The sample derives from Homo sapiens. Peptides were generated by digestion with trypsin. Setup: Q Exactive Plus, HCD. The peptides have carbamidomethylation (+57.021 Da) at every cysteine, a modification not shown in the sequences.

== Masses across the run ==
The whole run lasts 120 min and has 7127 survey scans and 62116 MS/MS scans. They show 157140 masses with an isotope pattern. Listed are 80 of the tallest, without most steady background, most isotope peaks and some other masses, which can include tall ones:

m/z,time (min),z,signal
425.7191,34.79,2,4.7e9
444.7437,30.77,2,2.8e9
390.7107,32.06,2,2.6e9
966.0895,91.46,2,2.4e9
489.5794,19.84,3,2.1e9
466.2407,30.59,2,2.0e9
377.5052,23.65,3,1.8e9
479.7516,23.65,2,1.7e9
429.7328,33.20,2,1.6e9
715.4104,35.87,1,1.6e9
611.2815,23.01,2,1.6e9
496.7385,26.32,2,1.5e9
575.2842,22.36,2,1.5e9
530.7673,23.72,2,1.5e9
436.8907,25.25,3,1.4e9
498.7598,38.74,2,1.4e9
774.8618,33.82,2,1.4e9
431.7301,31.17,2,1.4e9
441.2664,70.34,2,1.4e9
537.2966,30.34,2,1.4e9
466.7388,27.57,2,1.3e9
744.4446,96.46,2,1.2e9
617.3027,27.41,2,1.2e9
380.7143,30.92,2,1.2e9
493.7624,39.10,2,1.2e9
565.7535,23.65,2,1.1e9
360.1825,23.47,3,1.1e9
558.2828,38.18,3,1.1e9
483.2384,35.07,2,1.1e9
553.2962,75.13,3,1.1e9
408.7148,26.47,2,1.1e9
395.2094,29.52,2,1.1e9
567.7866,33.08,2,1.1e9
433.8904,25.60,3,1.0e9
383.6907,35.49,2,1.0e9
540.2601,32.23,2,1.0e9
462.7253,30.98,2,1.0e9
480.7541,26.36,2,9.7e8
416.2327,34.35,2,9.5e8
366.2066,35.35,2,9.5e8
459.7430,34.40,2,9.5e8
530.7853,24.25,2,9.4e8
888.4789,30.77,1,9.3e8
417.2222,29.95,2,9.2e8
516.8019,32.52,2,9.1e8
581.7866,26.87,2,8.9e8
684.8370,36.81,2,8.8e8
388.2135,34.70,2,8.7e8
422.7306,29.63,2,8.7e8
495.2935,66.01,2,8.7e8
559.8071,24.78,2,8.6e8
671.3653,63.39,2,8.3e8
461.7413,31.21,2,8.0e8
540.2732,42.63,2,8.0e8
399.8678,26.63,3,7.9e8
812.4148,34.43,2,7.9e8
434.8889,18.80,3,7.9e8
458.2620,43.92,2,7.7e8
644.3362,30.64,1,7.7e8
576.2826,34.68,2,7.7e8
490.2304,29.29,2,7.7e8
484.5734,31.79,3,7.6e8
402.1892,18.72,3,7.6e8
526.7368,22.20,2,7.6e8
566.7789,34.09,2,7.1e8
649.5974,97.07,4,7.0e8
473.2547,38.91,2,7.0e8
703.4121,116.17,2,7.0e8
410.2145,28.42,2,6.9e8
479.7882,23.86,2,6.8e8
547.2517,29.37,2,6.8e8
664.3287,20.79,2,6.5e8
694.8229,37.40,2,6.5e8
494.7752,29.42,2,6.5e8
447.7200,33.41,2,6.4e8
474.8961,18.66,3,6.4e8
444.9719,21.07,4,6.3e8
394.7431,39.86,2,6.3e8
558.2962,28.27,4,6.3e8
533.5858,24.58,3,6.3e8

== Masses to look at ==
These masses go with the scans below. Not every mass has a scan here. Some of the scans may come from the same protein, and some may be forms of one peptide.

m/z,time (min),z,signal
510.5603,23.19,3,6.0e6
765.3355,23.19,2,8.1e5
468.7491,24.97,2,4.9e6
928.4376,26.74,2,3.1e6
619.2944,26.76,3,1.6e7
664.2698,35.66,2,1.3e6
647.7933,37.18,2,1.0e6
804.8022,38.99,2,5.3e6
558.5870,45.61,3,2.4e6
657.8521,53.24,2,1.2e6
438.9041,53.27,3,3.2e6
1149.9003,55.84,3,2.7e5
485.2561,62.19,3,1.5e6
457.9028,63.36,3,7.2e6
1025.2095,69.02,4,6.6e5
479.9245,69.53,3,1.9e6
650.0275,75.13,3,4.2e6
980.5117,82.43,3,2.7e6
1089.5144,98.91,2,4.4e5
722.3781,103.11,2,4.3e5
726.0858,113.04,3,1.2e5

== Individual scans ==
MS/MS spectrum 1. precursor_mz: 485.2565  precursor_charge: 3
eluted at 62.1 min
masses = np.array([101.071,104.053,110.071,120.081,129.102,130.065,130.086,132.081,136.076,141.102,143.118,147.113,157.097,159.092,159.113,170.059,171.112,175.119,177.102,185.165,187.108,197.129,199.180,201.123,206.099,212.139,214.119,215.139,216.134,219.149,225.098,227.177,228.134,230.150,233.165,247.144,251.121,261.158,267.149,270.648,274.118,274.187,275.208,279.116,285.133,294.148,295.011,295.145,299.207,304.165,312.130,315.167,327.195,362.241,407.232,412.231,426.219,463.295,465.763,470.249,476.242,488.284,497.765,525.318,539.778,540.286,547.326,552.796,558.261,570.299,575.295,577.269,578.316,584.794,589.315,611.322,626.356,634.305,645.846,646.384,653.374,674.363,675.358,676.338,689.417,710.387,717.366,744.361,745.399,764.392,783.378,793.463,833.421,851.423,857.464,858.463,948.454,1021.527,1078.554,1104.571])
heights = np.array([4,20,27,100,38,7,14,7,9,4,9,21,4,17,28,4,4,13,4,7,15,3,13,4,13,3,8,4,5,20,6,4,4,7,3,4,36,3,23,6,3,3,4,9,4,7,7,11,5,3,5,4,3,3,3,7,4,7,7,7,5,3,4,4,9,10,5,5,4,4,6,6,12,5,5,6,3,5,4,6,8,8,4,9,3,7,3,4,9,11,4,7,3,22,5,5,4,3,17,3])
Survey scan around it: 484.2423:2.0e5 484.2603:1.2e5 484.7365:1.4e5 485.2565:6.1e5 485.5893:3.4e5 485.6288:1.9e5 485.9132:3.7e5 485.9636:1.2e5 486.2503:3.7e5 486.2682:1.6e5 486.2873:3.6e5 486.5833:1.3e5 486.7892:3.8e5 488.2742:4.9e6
Putative peptide: VSVSSHFVGFLM(+15.99)K, 99%
Peak assignments: y1 = 147.113; y2 = 294.148; y3 = 407.232; y5 = 611.322; y6 = 710.387; y7 = 857.464; y8 2+ = 497.765; y10 2+ = 584.794; b2 = 187.108; b7 = 744.361; y1-H2O = 129.102; y1-NH3 = 130.086; y2-CH4SO = 230.150; y5-CH4SO = 547.326; y7-CH4SO = 793.463; y8-CH4SO 2+ = 465.763; y10-CH4SO 2+ = 552.796; a2 = 159.113; int. FVG = 304.165; int. SSH = 312.130; M immonium = 104.053; H immonium = 110.071; F immonium = 120.081; y7 iso1 = 858.463

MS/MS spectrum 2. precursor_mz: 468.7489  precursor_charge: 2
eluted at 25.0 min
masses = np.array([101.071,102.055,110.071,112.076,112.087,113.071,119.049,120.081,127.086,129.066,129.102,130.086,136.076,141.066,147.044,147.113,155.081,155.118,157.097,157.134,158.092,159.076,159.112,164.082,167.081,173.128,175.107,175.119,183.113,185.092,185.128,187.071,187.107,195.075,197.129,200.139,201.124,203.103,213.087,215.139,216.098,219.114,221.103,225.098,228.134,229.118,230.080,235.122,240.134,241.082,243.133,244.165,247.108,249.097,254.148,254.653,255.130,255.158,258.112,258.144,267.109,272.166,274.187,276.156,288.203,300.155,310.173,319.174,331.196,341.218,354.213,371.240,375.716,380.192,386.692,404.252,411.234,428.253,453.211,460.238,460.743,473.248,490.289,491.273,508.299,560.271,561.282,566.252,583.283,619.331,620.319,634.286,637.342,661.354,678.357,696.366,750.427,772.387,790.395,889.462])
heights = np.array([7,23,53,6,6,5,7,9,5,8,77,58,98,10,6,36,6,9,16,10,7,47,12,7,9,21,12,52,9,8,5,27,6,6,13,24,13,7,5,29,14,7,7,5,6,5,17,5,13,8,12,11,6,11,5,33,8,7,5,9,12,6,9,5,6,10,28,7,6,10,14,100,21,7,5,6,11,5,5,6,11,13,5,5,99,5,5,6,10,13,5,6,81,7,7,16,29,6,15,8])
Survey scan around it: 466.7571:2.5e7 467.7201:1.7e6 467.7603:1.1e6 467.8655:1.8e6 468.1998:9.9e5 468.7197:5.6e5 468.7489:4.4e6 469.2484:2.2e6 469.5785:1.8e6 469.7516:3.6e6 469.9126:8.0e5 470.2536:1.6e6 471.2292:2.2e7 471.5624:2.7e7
Putative peptide: N(+0.98)AIEHPVR, 99%
Peak assignments: y1 = 175.119; y2 = 274.187; y3 = 371.240; y4 = 508.299; y4 2+ = 254.653; y5 = 637.342; y5 2+ = 319.174; y6 = 750.427; y6 2+ = 375.716; y7 2+ = 411.234; b2 = 187.071; b3 = 300.155; b5 = 566.252; y1-NH3 = 158.092; y3-NH3 = 354.213; y4-H2O = 490.289; y4-NH3 = 491.273; y5-H2O = 619.331; y5-NH3 = 620.319; y5-H2O 2+ = 310.173; a2 = 159.076; precursor-NH3 2+ = 460.238; int. AI-CO = 157.134; int. AI = 185.128; int. PV = 197.129; int. IE-CO = 215.139; int. IE = 243.133; int. EH-H2O = 249.097; int. EH = 267.109; int. IEH = 380.192; E immonium = 102.055; H immonium = 110.071; R-NH3 immonium = 112.087

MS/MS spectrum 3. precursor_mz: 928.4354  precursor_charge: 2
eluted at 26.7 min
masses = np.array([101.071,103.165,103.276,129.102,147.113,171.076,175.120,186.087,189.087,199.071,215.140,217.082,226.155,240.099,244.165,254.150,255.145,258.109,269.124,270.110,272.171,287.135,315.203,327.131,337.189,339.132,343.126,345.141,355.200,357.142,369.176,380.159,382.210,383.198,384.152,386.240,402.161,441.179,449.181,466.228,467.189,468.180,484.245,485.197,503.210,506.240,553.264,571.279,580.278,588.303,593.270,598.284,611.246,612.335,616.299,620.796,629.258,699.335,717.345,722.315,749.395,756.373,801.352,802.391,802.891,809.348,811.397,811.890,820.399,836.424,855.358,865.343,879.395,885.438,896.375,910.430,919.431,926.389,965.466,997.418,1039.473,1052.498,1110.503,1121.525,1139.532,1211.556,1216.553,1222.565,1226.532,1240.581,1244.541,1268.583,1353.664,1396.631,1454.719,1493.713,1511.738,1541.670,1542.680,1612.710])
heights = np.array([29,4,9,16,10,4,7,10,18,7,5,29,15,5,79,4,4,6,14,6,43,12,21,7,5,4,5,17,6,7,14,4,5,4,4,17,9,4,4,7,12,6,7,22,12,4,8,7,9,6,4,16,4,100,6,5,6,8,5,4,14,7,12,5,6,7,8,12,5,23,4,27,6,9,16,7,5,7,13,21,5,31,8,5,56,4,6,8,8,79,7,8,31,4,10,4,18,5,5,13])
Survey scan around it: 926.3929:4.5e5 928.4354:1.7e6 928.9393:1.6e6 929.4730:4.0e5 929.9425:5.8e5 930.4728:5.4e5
Putative peptide: SEQGTLTSSESHPEAAPK, 99%
Peak assignments: y1 = 147.113; y2 = 244.165; y3 = 315.203; y4 = 386.240; y6 = 612.335; y7 = 749.395; y8 = 836.424; y9 = 965.466; y10 = 1052.498; y11 = 1139.532; y12 = 1240.581; y12 2+ = 620.796; y13 = 1353.664; y14 = 1454.719; y15 = 1511.738; y15 2+ = 756.373; y16 2+ = 820.399; b2 = 217.082; b3 = 345.141; b4 = 402.161; b5 = 503.210; b6 = 616.299; b7 = 717.345; b12 = 1244.541; b15 = 1541.670; b16 = 1612.710; y1-H2O = 129.102; y2-H2O = 226.155; y11-H2O = 1121.525; y12-H2O = 1222.565; y15-H2O = 1493.713; y16-H2O 2+ = 811.397; y16-NH3 2+ = 811.890; b2-H2O = 199.071; b3-H2O = 327.131; b4-H2O = 384.152; b5-H2O = 485.197; b6-H2O = 598.284; b7-H2O = 699.335; b12-H2O = 1226.532; a2 = 189.087; a6 = 588.303; precursor-H2O 2+ = 919.431; int. QG = 186.087; int. TL = 215.140; int. EQ-H2O = 240.099; int. EQ = 258.109; int. QGT-H2O = 269.124; int. QGT = 287.135; int. PEAA = 369.176; int. PEAAP = 466.228; Q immonium = 101.071; b15 iso1 = 1542.680

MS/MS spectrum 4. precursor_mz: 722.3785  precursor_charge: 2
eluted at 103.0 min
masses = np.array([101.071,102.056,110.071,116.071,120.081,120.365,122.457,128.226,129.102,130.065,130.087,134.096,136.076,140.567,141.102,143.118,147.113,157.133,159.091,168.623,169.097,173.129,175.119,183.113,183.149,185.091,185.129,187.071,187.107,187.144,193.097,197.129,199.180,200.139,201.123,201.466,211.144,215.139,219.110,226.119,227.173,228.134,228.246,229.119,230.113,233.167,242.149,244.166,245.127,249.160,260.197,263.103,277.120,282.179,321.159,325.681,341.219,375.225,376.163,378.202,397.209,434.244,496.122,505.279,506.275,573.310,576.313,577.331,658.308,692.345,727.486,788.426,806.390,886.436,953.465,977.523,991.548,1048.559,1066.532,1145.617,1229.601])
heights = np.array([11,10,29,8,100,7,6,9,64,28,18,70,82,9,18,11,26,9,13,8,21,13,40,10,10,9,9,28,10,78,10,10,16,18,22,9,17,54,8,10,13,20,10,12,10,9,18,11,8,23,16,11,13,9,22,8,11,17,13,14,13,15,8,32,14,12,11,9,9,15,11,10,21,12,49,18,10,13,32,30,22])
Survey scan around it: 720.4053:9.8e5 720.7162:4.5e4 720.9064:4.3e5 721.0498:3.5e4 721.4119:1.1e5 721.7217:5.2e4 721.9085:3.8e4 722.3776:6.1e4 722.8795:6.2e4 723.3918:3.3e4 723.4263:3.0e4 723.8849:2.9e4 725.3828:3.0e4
Putative peptide: TLYLFNWIW(+31.99)R, 90%
Peak assignments: y1 = 175.119; y3 = 506.275; y4 = 692.345; y5 = 806.390; y6 = 953.465; y7 = 1066.532; y8 = 1229.601; b2 = 215.139; b3 = 378.202; y2-NH3 = 376.163; b2-H2O = 197.129; a2 = 187.144; F immonium = 120.081; Y immonium = 136.076; W immonium = 159.091

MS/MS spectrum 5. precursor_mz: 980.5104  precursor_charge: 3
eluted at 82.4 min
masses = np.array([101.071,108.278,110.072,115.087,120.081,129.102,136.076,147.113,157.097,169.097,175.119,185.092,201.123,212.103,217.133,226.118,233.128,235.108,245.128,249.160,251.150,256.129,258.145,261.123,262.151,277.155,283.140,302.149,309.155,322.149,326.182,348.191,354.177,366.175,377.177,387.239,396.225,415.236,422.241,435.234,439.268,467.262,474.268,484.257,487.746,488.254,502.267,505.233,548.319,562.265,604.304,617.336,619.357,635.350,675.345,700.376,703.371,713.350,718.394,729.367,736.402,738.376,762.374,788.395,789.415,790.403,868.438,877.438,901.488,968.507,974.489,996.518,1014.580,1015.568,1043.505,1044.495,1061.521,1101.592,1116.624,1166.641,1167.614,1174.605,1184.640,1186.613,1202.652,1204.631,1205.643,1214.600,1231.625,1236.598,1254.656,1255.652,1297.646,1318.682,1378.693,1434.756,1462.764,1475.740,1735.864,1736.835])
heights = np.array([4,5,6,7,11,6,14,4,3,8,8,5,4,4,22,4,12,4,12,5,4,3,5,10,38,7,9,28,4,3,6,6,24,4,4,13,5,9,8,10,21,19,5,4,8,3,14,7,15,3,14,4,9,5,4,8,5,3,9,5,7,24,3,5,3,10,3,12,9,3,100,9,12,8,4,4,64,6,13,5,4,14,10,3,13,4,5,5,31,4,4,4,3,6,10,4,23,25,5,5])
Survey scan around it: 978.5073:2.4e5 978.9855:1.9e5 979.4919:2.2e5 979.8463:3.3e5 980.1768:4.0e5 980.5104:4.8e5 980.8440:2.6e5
Putative peptide: none found

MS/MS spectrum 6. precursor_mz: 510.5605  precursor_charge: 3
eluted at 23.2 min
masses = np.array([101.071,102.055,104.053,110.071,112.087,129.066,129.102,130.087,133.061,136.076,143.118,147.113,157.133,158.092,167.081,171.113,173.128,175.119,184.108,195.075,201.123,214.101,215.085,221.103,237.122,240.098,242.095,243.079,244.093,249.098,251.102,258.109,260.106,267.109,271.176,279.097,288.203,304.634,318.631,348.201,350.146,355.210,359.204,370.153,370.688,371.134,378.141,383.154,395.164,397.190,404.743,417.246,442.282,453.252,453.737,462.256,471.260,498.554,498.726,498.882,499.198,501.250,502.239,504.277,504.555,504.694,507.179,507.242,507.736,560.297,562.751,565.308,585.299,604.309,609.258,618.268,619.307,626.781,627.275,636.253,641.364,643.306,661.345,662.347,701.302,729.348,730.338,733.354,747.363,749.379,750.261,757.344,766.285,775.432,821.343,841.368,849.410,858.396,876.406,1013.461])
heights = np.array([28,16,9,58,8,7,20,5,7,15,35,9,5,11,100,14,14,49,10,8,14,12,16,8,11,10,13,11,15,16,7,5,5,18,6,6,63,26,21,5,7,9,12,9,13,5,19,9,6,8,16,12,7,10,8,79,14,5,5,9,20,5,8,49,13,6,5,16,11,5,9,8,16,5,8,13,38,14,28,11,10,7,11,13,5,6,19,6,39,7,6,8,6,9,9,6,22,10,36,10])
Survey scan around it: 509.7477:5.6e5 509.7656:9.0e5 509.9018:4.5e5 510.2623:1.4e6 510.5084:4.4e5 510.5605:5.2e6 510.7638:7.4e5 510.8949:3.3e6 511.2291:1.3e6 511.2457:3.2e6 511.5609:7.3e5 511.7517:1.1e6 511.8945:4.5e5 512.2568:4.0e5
Putative peptide: QMQEHEQDSELR, 99%
Peak assignments: y1 = 175.119; y2 = 288.203; y3 = 417.246; y4 = 504.277; y5 = 619.307; y6 = 747.363; y7 = 876.406; y8 = 1013.461; y11 2+ = 701.302; b2 = 260.106; y1-NH3 = 158.092; y2-NH3 = 271.176; y6-H2O = 729.348; y6-NH3 = 730.338; y7-H2O = 858.396; y8-NH3 2+ = 498.726; y9-H2O 2+ = 562.751; y10-H2O 2+ = 626.781; y10-NH3 2+ = 627.275; b2-H2O = 242.095; b2-NH3 = 243.079; b3-H2O = 370.153; b3-NH3 = 371.134; b4-H2O = 499.198; b5-H2O = 636.253; b5-H2O 2+ = 318.631; b6-NH3 = 766.285; b6-H2O 2+ = 383.154; b8-H2O 2+ = 504.694; a1 = 101.071; precursor-H2O 3+ = 504.555; int. QE-H2O = 240.098; int. QD = 244.093; int. EH-H2O = 249.098; int. QE = 258.109; int. EH = 267.109; int. QEH = 395.164; E immonium = 102.055; M immonium = 104.053; H immonium = 110.071; R-NH3 immonium = 112.087

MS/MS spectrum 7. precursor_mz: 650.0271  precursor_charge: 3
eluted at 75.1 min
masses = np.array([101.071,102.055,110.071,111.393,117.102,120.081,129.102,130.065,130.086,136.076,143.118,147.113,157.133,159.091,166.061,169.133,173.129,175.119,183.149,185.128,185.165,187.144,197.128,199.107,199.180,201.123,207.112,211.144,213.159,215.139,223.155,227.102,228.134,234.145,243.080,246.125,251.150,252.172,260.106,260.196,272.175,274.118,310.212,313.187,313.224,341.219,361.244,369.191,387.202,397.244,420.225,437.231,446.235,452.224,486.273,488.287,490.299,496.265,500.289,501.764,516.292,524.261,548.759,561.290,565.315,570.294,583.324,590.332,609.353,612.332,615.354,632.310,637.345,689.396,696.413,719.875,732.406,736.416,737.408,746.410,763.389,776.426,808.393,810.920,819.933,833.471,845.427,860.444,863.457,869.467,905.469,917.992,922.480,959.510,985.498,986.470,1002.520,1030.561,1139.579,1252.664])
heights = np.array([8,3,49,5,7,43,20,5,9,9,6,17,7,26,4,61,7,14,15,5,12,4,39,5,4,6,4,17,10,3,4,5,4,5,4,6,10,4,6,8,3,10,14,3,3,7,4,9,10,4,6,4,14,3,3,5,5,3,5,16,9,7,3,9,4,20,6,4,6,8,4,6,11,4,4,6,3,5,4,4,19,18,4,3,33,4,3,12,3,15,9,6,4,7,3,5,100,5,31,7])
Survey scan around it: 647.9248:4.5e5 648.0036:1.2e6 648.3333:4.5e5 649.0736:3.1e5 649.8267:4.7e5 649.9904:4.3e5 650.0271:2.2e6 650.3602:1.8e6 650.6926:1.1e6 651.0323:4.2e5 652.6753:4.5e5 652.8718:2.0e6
Putative peptide: IPVLSWIHPESQATITR, 99%
Peak assignments: y1 = 175.119; y4 = 490.299; y6 = 689.396; y7 = 776.426; y8 = 905.469; y9 = 1002.520; y9 2+ = 501.764; y10 = 1139.579; y10 2+ = 570.294; y11 = 1252.664; y12 2+ = 719.875; y13 2+ = 763.389; y14 2+ = 819.933; y15 2+ = 869.467; y16 2+ = 917.992; y16 3+ = 612.332; b2 = 211.144; b3 = 310.212; b6 = 696.413; y9-NH3 = 985.498; y10-H2O 2+ = 561.290; y14-H2O 2+ = 810.920; a2 = 183.149; int. PV-CO = 169.133; int. LS-CO = 173.129; int. VL-CO = 185.165; int. TI-CO = 187.144; int. PV = 197.128; int. PE-CO = 199.107; int. LS = 201.123; int. VL = 213.159; int. TI = 215.139; int. IH-CO = 223.155; int. PE = 227.102; int. SW-CO = 246.125; int. IH = 251.150; int. SW = 274.118; int. LSW-H2O = 369.191; int. LSW = 387.202; int. PVLS = 397.244; int. WIH = 437.231; int. VLSW = 486.273; int. LSWI = 500.289; int. SWIH = 524.261; int. PVLSW = 583.324; Q immonium = 101.071; E immonium = 102.055; H immonium = 110.071; W immonium = 159.091

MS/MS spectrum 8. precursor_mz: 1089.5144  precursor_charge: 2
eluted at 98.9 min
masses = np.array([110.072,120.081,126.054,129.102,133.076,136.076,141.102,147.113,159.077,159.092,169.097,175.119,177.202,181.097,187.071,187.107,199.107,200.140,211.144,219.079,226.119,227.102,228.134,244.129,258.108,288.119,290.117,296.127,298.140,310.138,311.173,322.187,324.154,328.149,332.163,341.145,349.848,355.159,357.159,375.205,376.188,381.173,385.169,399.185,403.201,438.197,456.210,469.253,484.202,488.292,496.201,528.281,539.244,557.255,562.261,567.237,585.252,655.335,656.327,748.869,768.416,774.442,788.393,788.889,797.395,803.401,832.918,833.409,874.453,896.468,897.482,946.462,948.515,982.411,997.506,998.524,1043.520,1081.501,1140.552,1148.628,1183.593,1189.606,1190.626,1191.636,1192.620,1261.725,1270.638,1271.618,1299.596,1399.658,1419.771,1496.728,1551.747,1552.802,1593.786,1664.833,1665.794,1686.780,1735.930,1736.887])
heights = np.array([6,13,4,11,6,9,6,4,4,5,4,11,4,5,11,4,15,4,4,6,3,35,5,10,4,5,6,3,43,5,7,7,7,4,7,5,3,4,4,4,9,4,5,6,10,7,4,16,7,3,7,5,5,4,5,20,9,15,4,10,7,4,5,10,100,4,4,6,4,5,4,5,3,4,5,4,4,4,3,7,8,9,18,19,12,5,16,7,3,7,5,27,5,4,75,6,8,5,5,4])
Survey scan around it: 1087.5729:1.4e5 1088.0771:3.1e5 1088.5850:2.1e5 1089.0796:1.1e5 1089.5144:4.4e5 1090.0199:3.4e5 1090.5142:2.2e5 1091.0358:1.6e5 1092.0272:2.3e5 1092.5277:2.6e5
Putative peptide: GETPEAPPESWTQLWFFR, 99%
Peak assignments: y1 = 175.119; y2 = 322.187; y3 = 469.253; y4 = 655.335; y5 = 768.416; y6 = 896.468; y8 = 1183.593; y9 = 1270.638; y10 = 1399.658; y11 = 1496.728; y11 2+ = 748.869; y12 = 1593.786; y12 2+ = 797.395; y13 = 1664.833; y13 2+ = 832.918; b2 = 187.071; b3 = 288.119; b4 = 385.169; b6 = 585.252; y12-H2O 2+ = 788.393; y12-NH3 2+ = 788.889; b5-H2O = 496.201; b6-H2O = 567.237; a2 = 159.077; a6 = 557.255; int. AP-CO = 141.102; int. AP = 169.097; int. TP-H2O = 181.097; int. TP = 199.107; int. PE = 227.102; int. PEA = 298.140; int. ETP-H2O = 310.138; int. PPE = 324.154; int. ETP = 328.149; int. TPEA = 399.185; F immonium = 120.081; W immonium = 159.092

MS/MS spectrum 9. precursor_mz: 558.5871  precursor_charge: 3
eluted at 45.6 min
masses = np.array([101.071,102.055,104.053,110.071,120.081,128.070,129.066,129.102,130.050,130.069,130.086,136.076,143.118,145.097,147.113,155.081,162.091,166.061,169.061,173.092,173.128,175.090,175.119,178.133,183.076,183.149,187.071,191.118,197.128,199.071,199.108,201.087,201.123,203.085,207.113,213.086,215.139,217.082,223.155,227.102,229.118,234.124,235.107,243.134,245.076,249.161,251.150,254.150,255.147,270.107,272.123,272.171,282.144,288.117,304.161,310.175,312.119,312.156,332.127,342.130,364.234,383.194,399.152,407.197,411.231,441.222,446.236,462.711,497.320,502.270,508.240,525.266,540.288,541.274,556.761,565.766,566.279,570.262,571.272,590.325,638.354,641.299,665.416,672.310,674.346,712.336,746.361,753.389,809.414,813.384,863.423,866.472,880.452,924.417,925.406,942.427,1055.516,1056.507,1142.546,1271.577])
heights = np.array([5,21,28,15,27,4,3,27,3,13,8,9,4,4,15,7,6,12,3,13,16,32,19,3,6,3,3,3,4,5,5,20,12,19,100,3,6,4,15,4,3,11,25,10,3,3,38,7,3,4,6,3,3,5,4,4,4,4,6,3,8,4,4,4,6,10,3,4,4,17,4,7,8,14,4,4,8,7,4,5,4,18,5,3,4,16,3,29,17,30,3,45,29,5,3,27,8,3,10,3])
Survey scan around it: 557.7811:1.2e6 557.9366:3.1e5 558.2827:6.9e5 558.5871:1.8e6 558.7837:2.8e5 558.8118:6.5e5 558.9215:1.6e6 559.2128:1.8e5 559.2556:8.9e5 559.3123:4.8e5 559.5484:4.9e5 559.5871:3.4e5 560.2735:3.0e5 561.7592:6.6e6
Putative peptide: MAEAESLETAAEHER, 99%
Peak assignments: y1 = 175.119; y2 = 304.161; y3 = 441.222; y4 = 570.262; y5 = 641.299; y6 = 712.336; y7 = 813.384; y7 2+ = 407.197; y8 = 942.427; y9 = 1055.516; y10 = 1142.546; y11 = 1271.577; b2 = 203.085; b3 = 332.127; y8-H2O = 924.417; y8-NH3 = 925.406; y8-H2O 2+ = 462.711; a2 = 175.090; int. AES-H2O = 270.107; int. AEA = 272.123; int. AES = 288.117; E immonium = 102.055; M immonium = 104.053; H immonium = 110.071

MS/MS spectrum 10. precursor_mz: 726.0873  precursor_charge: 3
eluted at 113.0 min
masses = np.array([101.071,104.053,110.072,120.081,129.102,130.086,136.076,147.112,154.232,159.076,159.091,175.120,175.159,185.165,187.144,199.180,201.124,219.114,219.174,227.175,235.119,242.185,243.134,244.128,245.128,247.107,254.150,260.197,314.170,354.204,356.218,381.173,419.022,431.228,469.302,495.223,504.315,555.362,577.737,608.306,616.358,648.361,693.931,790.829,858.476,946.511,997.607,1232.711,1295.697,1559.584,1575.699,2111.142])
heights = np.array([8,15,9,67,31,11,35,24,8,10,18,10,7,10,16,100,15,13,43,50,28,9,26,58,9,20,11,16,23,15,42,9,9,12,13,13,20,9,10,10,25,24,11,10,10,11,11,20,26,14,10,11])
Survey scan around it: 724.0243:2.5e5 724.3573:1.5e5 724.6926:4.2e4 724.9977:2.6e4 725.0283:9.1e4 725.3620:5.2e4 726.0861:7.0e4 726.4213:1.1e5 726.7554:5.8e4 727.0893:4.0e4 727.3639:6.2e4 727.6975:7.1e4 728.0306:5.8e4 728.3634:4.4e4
Putative peptide: LIELLEAVPHVLQILGM(+15.99)GSK, 90%
Peak assignments: y1 = 147.112; y5 = 495.223; y6 = 608.306; y12 2+ = 648.361; b2 = 227.175; b3 = 356.218; b4 = 469.302; y1-H2O = 129.102; y1-NH3 = 130.086; y5-CH4SO = 431.228; y10-CH4SO = 997.607; y12-CH4SO 2+ = 616.358; a2 = 199.180; int. LEA = 314.170; Q immonium = 101.071; M immonium = 104.053; H immonium = 110.072

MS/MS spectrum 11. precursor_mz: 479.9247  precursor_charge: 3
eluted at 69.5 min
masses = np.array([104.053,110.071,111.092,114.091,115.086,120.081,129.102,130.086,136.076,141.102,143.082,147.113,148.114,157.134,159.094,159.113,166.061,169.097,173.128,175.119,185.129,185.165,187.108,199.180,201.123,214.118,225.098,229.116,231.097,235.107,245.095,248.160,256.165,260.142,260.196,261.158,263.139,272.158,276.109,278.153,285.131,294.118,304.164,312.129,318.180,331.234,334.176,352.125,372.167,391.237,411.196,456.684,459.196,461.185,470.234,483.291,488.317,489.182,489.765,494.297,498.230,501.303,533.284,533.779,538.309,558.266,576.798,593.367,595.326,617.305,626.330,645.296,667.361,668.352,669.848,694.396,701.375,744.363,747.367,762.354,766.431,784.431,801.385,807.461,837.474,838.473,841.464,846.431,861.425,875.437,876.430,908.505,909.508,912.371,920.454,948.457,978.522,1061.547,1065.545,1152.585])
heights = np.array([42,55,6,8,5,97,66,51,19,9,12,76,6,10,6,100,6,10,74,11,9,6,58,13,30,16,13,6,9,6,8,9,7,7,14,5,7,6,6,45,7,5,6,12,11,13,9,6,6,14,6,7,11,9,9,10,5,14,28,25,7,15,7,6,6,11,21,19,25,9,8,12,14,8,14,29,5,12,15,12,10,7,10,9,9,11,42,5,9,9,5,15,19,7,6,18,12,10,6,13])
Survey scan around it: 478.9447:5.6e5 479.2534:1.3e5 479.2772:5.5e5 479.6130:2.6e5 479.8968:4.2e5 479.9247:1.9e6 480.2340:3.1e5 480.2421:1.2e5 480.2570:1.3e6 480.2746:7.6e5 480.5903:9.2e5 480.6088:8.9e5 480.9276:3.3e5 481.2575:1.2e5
Compared with scan 1, the neutral mass is about 16.00 Da lighter. Recurring here: scan 1's b2, b7 and y1. Moved by the same mass: scan 1's y2 to 278.153, y3 to 391.237, y5 to 595.326, y6 to 694.396, y7 to 841.464.
Putative peptide: VSVSSHFVGFLMK, 99%
Peak assignments: y1 = 147.113; y2 = 278.153; y3 = 391.237; y4 = 538.309; y5 = 595.326; y6 = 694.396; y7 = 841.464; y8 = 978.522; y8 2+ = 489.765; y9 = 1065.545; y9 2+ = 533.284; y10 = 1152.585; y10 2+ = 576.798; y11 2+ = 626.330; y12 2+ = 669.848; b2 = 187.108; b7 = 744.363; y1-H2O = 129.102; y1-NH3 = 130.086; y2-H2O = 260.142; b2-H2O = 169.097; a2 = 159.113; int. SH = 225.098; int. FL = 261.158; int. SSH-H2O = 294.118; int. FVG = 304.164; int. SSH = 312.129; int. GFL = 318.180; int. SHF = 372.167; int. VSSH = 411.196; int. SSHF = 459.196; M immonium = 104.053; H immonium = 110.071; F immonium = 120.081
Likely interfering peptide: KTVTAMDVVYALK, charge 3, m/z 480.27; its peaks: y2 = 260.196; y3 = 331.234; y4 = 494.297; b5 = 501.303; y5 = 593.367; b7 = 747.367; y7 = 807.461

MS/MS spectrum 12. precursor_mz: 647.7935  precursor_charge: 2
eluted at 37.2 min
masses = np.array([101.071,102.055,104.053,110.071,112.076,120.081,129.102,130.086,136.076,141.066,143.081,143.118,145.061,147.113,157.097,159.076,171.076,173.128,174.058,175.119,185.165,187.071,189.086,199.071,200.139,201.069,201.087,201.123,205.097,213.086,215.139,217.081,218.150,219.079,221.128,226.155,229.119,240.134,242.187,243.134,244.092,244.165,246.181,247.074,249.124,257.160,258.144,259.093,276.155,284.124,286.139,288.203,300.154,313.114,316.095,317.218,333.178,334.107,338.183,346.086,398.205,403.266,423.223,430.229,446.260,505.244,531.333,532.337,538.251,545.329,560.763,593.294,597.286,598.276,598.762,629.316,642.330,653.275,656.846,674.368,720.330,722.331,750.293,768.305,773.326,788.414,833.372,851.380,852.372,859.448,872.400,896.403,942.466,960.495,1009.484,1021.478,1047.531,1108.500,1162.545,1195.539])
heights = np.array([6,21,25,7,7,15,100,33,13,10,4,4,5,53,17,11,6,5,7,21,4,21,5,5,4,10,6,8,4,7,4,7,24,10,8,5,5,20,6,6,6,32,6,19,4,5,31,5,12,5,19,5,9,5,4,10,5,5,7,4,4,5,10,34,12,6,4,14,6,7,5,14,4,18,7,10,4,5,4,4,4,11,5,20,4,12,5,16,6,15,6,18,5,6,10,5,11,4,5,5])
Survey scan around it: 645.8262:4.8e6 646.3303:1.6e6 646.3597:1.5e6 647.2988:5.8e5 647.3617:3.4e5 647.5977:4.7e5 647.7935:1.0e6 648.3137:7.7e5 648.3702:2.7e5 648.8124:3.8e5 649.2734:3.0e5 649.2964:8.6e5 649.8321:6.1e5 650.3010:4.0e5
Putative peptide: GESGLEEYPDAK, 99%
Peak assignments: y1 = 147.113; y2 = 218.150; y3 = 333.178; y4 = 430.229; y5 = 593.294; y6 = 722.331; y7 = 851.380; y9 = 1021.478; y10 = 1108.500; b2 = 187.071; y1-H2O = 129.102; y1-NH3 = 130.086; y2-H2O = 200.139; y2-NH3 = 201.123; y7-H2O = 833.372; b4-H2O = 313.114; a2 = 159.076; int. SGL-H2O = 240.134; int. SGL = 258.144; int. PDA = 284.124; int. GLE = 300.154; E immonium = 102.055; Y immonium = 136.076
Likely interfering peptide: VGELKDDDFEK, charge 2, m/z 647.81; its peaks: b2 = 157.097; y2 = 276.155; b3 = 286.139; y3 = 423.223; y4 = 538.251; y5 = 653.275; y6 = 768.305; b8 = 872.400; y7 = 896.403; y8 = 1009.484; y10 = 1195.539

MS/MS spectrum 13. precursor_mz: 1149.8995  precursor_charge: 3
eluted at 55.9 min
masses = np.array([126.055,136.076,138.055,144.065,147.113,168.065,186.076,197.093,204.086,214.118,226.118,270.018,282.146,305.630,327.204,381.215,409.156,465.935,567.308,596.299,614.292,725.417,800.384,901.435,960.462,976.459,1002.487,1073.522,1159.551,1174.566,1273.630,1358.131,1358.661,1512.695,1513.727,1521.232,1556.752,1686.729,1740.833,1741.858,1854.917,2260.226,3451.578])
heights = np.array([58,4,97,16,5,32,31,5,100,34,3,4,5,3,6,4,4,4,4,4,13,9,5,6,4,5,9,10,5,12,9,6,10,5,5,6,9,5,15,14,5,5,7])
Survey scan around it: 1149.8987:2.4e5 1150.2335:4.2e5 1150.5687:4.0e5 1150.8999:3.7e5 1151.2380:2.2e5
Putative peptide: unknown

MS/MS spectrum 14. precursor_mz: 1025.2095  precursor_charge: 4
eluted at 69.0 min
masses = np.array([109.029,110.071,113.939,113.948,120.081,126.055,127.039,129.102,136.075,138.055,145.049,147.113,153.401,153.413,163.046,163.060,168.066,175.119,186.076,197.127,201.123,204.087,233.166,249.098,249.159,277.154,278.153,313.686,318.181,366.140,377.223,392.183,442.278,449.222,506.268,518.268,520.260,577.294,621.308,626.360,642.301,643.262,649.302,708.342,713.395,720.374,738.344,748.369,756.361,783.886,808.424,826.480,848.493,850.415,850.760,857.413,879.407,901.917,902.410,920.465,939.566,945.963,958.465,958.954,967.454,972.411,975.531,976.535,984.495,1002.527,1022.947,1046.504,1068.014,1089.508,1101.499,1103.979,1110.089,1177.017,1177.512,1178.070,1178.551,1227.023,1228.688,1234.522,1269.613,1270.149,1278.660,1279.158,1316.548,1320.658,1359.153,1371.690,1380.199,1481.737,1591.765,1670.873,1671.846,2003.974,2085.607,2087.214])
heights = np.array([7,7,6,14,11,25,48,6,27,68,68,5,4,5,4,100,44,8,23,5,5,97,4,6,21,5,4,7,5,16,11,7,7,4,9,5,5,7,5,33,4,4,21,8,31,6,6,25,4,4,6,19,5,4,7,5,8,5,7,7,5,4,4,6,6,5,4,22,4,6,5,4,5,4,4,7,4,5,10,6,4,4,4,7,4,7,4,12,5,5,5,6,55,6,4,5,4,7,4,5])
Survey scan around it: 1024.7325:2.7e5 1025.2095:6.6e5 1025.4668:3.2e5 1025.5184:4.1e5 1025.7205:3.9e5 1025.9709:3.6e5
Putative peptide: SN(+1540.53)HTIWFGHFTTSTILSPSPGIR with an M+1 precursor, 90%
Peak assignments: y1 = 175.119; y4 = 442.278; y6 = 626.360; y6 2+ = 313.686; y7 = 713.395; y8 = 826.480; y9 = 939.566; y12 = 1228.688; y16 = 1670.873; y18 2+ = 1002.527; b15-NH3 2+ = 857.413; ox HexNAc fragment = 138.055; ox HexNAc-2H2O = 168.066; ox HexNAc-H2O = 186.076; ox HexNAc = 204.087; ox HexHexNAc = 366.140; Y1 3+ = 920.465; Y0 2+ = 1278.660; Y1 2+ = 1380.199; Y2 2+ = 1481.737; H immonium = 110.071; F immonium = 120.081; Y0 2+ iso1 = 1279.158

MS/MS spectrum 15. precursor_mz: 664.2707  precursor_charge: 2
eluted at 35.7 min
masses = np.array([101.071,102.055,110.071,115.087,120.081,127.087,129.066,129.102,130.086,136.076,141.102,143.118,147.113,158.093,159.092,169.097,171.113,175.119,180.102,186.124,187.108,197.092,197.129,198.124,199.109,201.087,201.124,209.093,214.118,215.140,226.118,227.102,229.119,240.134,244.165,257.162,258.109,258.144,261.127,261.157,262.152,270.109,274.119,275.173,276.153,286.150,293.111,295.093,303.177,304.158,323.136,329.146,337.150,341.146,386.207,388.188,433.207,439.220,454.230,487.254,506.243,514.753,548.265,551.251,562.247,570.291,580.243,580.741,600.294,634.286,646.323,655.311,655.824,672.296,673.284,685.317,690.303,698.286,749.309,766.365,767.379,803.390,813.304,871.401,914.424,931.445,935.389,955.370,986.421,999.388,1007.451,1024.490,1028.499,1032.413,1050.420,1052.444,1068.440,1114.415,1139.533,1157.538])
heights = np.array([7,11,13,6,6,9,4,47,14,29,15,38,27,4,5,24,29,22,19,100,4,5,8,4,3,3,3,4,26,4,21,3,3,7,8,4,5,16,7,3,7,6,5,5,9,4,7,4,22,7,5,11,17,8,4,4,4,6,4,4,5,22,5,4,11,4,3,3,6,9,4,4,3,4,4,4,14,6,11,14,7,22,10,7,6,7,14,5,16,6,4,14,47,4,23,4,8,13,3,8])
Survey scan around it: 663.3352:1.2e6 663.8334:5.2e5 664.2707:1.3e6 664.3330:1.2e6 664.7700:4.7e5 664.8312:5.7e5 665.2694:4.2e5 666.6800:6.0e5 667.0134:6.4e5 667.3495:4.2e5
Putative peptide: NVDWDM(+15.99)M(+15.99)EQK, 99%
Peak assignments: y1 = 147.113; y2 = 275.173; y4 = 551.251; y5 = 698.286; y6 = 813.304; y7 = 999.388; y8 = 1114.415; b2 = 214.118; b3 = 329.146; y1-H2O = 129.102; y1-NH3 = 130.086; y2-H2O = 257.162; y2-NH3 = 258.144; y3-H2O = 386.207; y4-CH4SO = 487.254; y5-CH4SO = 634.286; y6-CH4SO = 749.309; y7-CH4SO = 935.389; y8-CH4SO = 1050.420; b2-NH3 = 197.092; a2 = 186.124; Q immonium = 101.071; E immonium = 102.055; W immonium = 159.092
Likely interfering peptide: AVEPQLQEEER, charge 2, m/z 664.33; its peaks: b2 = 171.113; y1 = 175.119; y3 = 433.207; y4 = 562.247; y5 = 690.303; y6 = 803.390; y7 = 931.445; b9 = 1024.490; y8 = 1028.499; y9 = 1157.538

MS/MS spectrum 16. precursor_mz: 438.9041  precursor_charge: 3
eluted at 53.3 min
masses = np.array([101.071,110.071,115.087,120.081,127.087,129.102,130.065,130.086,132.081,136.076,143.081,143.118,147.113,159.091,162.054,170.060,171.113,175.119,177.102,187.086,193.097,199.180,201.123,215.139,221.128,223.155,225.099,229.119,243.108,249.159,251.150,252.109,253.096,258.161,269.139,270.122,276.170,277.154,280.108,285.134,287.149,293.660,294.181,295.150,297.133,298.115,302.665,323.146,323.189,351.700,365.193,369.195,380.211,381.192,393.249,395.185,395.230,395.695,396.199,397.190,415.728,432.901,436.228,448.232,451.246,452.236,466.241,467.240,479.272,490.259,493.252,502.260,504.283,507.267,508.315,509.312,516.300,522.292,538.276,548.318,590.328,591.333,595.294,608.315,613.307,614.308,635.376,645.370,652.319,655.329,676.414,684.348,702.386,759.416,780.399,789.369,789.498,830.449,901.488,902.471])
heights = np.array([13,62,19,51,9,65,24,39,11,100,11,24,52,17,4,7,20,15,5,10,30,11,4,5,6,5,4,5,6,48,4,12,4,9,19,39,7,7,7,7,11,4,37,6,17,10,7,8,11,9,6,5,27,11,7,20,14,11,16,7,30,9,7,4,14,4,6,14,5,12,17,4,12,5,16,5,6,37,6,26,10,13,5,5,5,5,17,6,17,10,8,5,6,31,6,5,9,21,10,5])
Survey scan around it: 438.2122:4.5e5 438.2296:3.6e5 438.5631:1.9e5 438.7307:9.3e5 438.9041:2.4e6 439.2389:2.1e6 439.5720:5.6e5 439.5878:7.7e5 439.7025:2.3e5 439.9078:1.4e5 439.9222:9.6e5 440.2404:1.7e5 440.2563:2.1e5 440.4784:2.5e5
Putative peptide: QWVAAGGHITFK, 99%
Peak assignments: y1 = 147.113; y2 = 294.181; y3 = 395.230; y4 = 508.315; y5 = 645.370; y5 2+ = 323.189; y6 = 702.386; y6 2+ = 351.700; y7 = 759.416; y7 2+ = 380.211; y8 = 830.449; y8 2+ = 415.728; y9 = 901.488; y9 2+ = 451.246; b6 = 613.307; y1-H2O = 129.102; y1-NH3 = 130.086; y2-H2O = 276.170; y2-NH3 = 277.154; b2-H2O = 297.133; b2-NH3 = 298.115; b3-H2O = 396.199; b3-NH3 = 397.190; b4-H2O = 467.240; b5-H2O = 538.276; b6-H2O = 595.294; b7-H2O = 652.319; b10-H2O 2+ = 502.260; a1 = 101.071; a2 = 287.149; precursor-H2O 3+ = 432.901; int. AA-CO = 115.087; int. AA = 143.081; int. VA-CO = 143.118; int. VA = 171.113; int. IT = 215.139; int. HI-CO = 223.155; int. HI = 251.150; int. GGH = 252.109; int. AGGH = 323.146; int. GGHI = 365.193; H immonium = 110.071; F immonium = 120.081; W immonium = 159.091

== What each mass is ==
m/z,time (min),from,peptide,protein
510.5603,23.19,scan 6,QMQEHEQDSELR,TAOK1
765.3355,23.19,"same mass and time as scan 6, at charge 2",QMQEHEQDSELR,TAOK1
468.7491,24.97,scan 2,N(+0.98)AIEHPVR,TM9SF2
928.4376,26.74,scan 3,SEQGTLTSSESHPEAAPK,DLGAP4
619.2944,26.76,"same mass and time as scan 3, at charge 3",SEQGTLTSSESHPEAAPK,DLGAP4
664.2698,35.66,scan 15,NVDWDM(+15.99)M(+15.99)EQK,PRKCI
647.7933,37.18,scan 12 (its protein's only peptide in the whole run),GESGLEEYPDAK,KIAA0232 (rests on one peptide)
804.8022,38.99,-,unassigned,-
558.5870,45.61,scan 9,MAEAESLETAAEHER,EXOC6B
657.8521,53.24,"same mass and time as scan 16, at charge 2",QWVAAGGHITFK,RBM12
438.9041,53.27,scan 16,QWVAAGGHITFK,RBM12
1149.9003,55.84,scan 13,unassigned,-
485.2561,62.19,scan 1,VSVSSHFVGFLM(+15.99)K,SQLE
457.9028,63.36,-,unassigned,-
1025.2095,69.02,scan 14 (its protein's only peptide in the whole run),SN(+1540.53)HTIWFGHFTTSTILSPSPGIR with an M+1 precursor,TMEM62 (rests on one peptide)
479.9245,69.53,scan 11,VSVSSHFVGFLMK,SQLE
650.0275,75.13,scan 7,IPVLSWIHPESQATITR,MTMR2
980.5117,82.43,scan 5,unassigned,-
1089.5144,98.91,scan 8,GETPEAPPESWTQLWFFR,SLC35B2
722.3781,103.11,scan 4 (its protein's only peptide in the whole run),TLYLFNWIW(+31.99)R,KDELR1 (rests on one peptide)
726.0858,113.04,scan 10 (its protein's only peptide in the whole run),LIELLEAVPHVLQILGM(+15.99)GSK,MARF1 (rests on one peptide)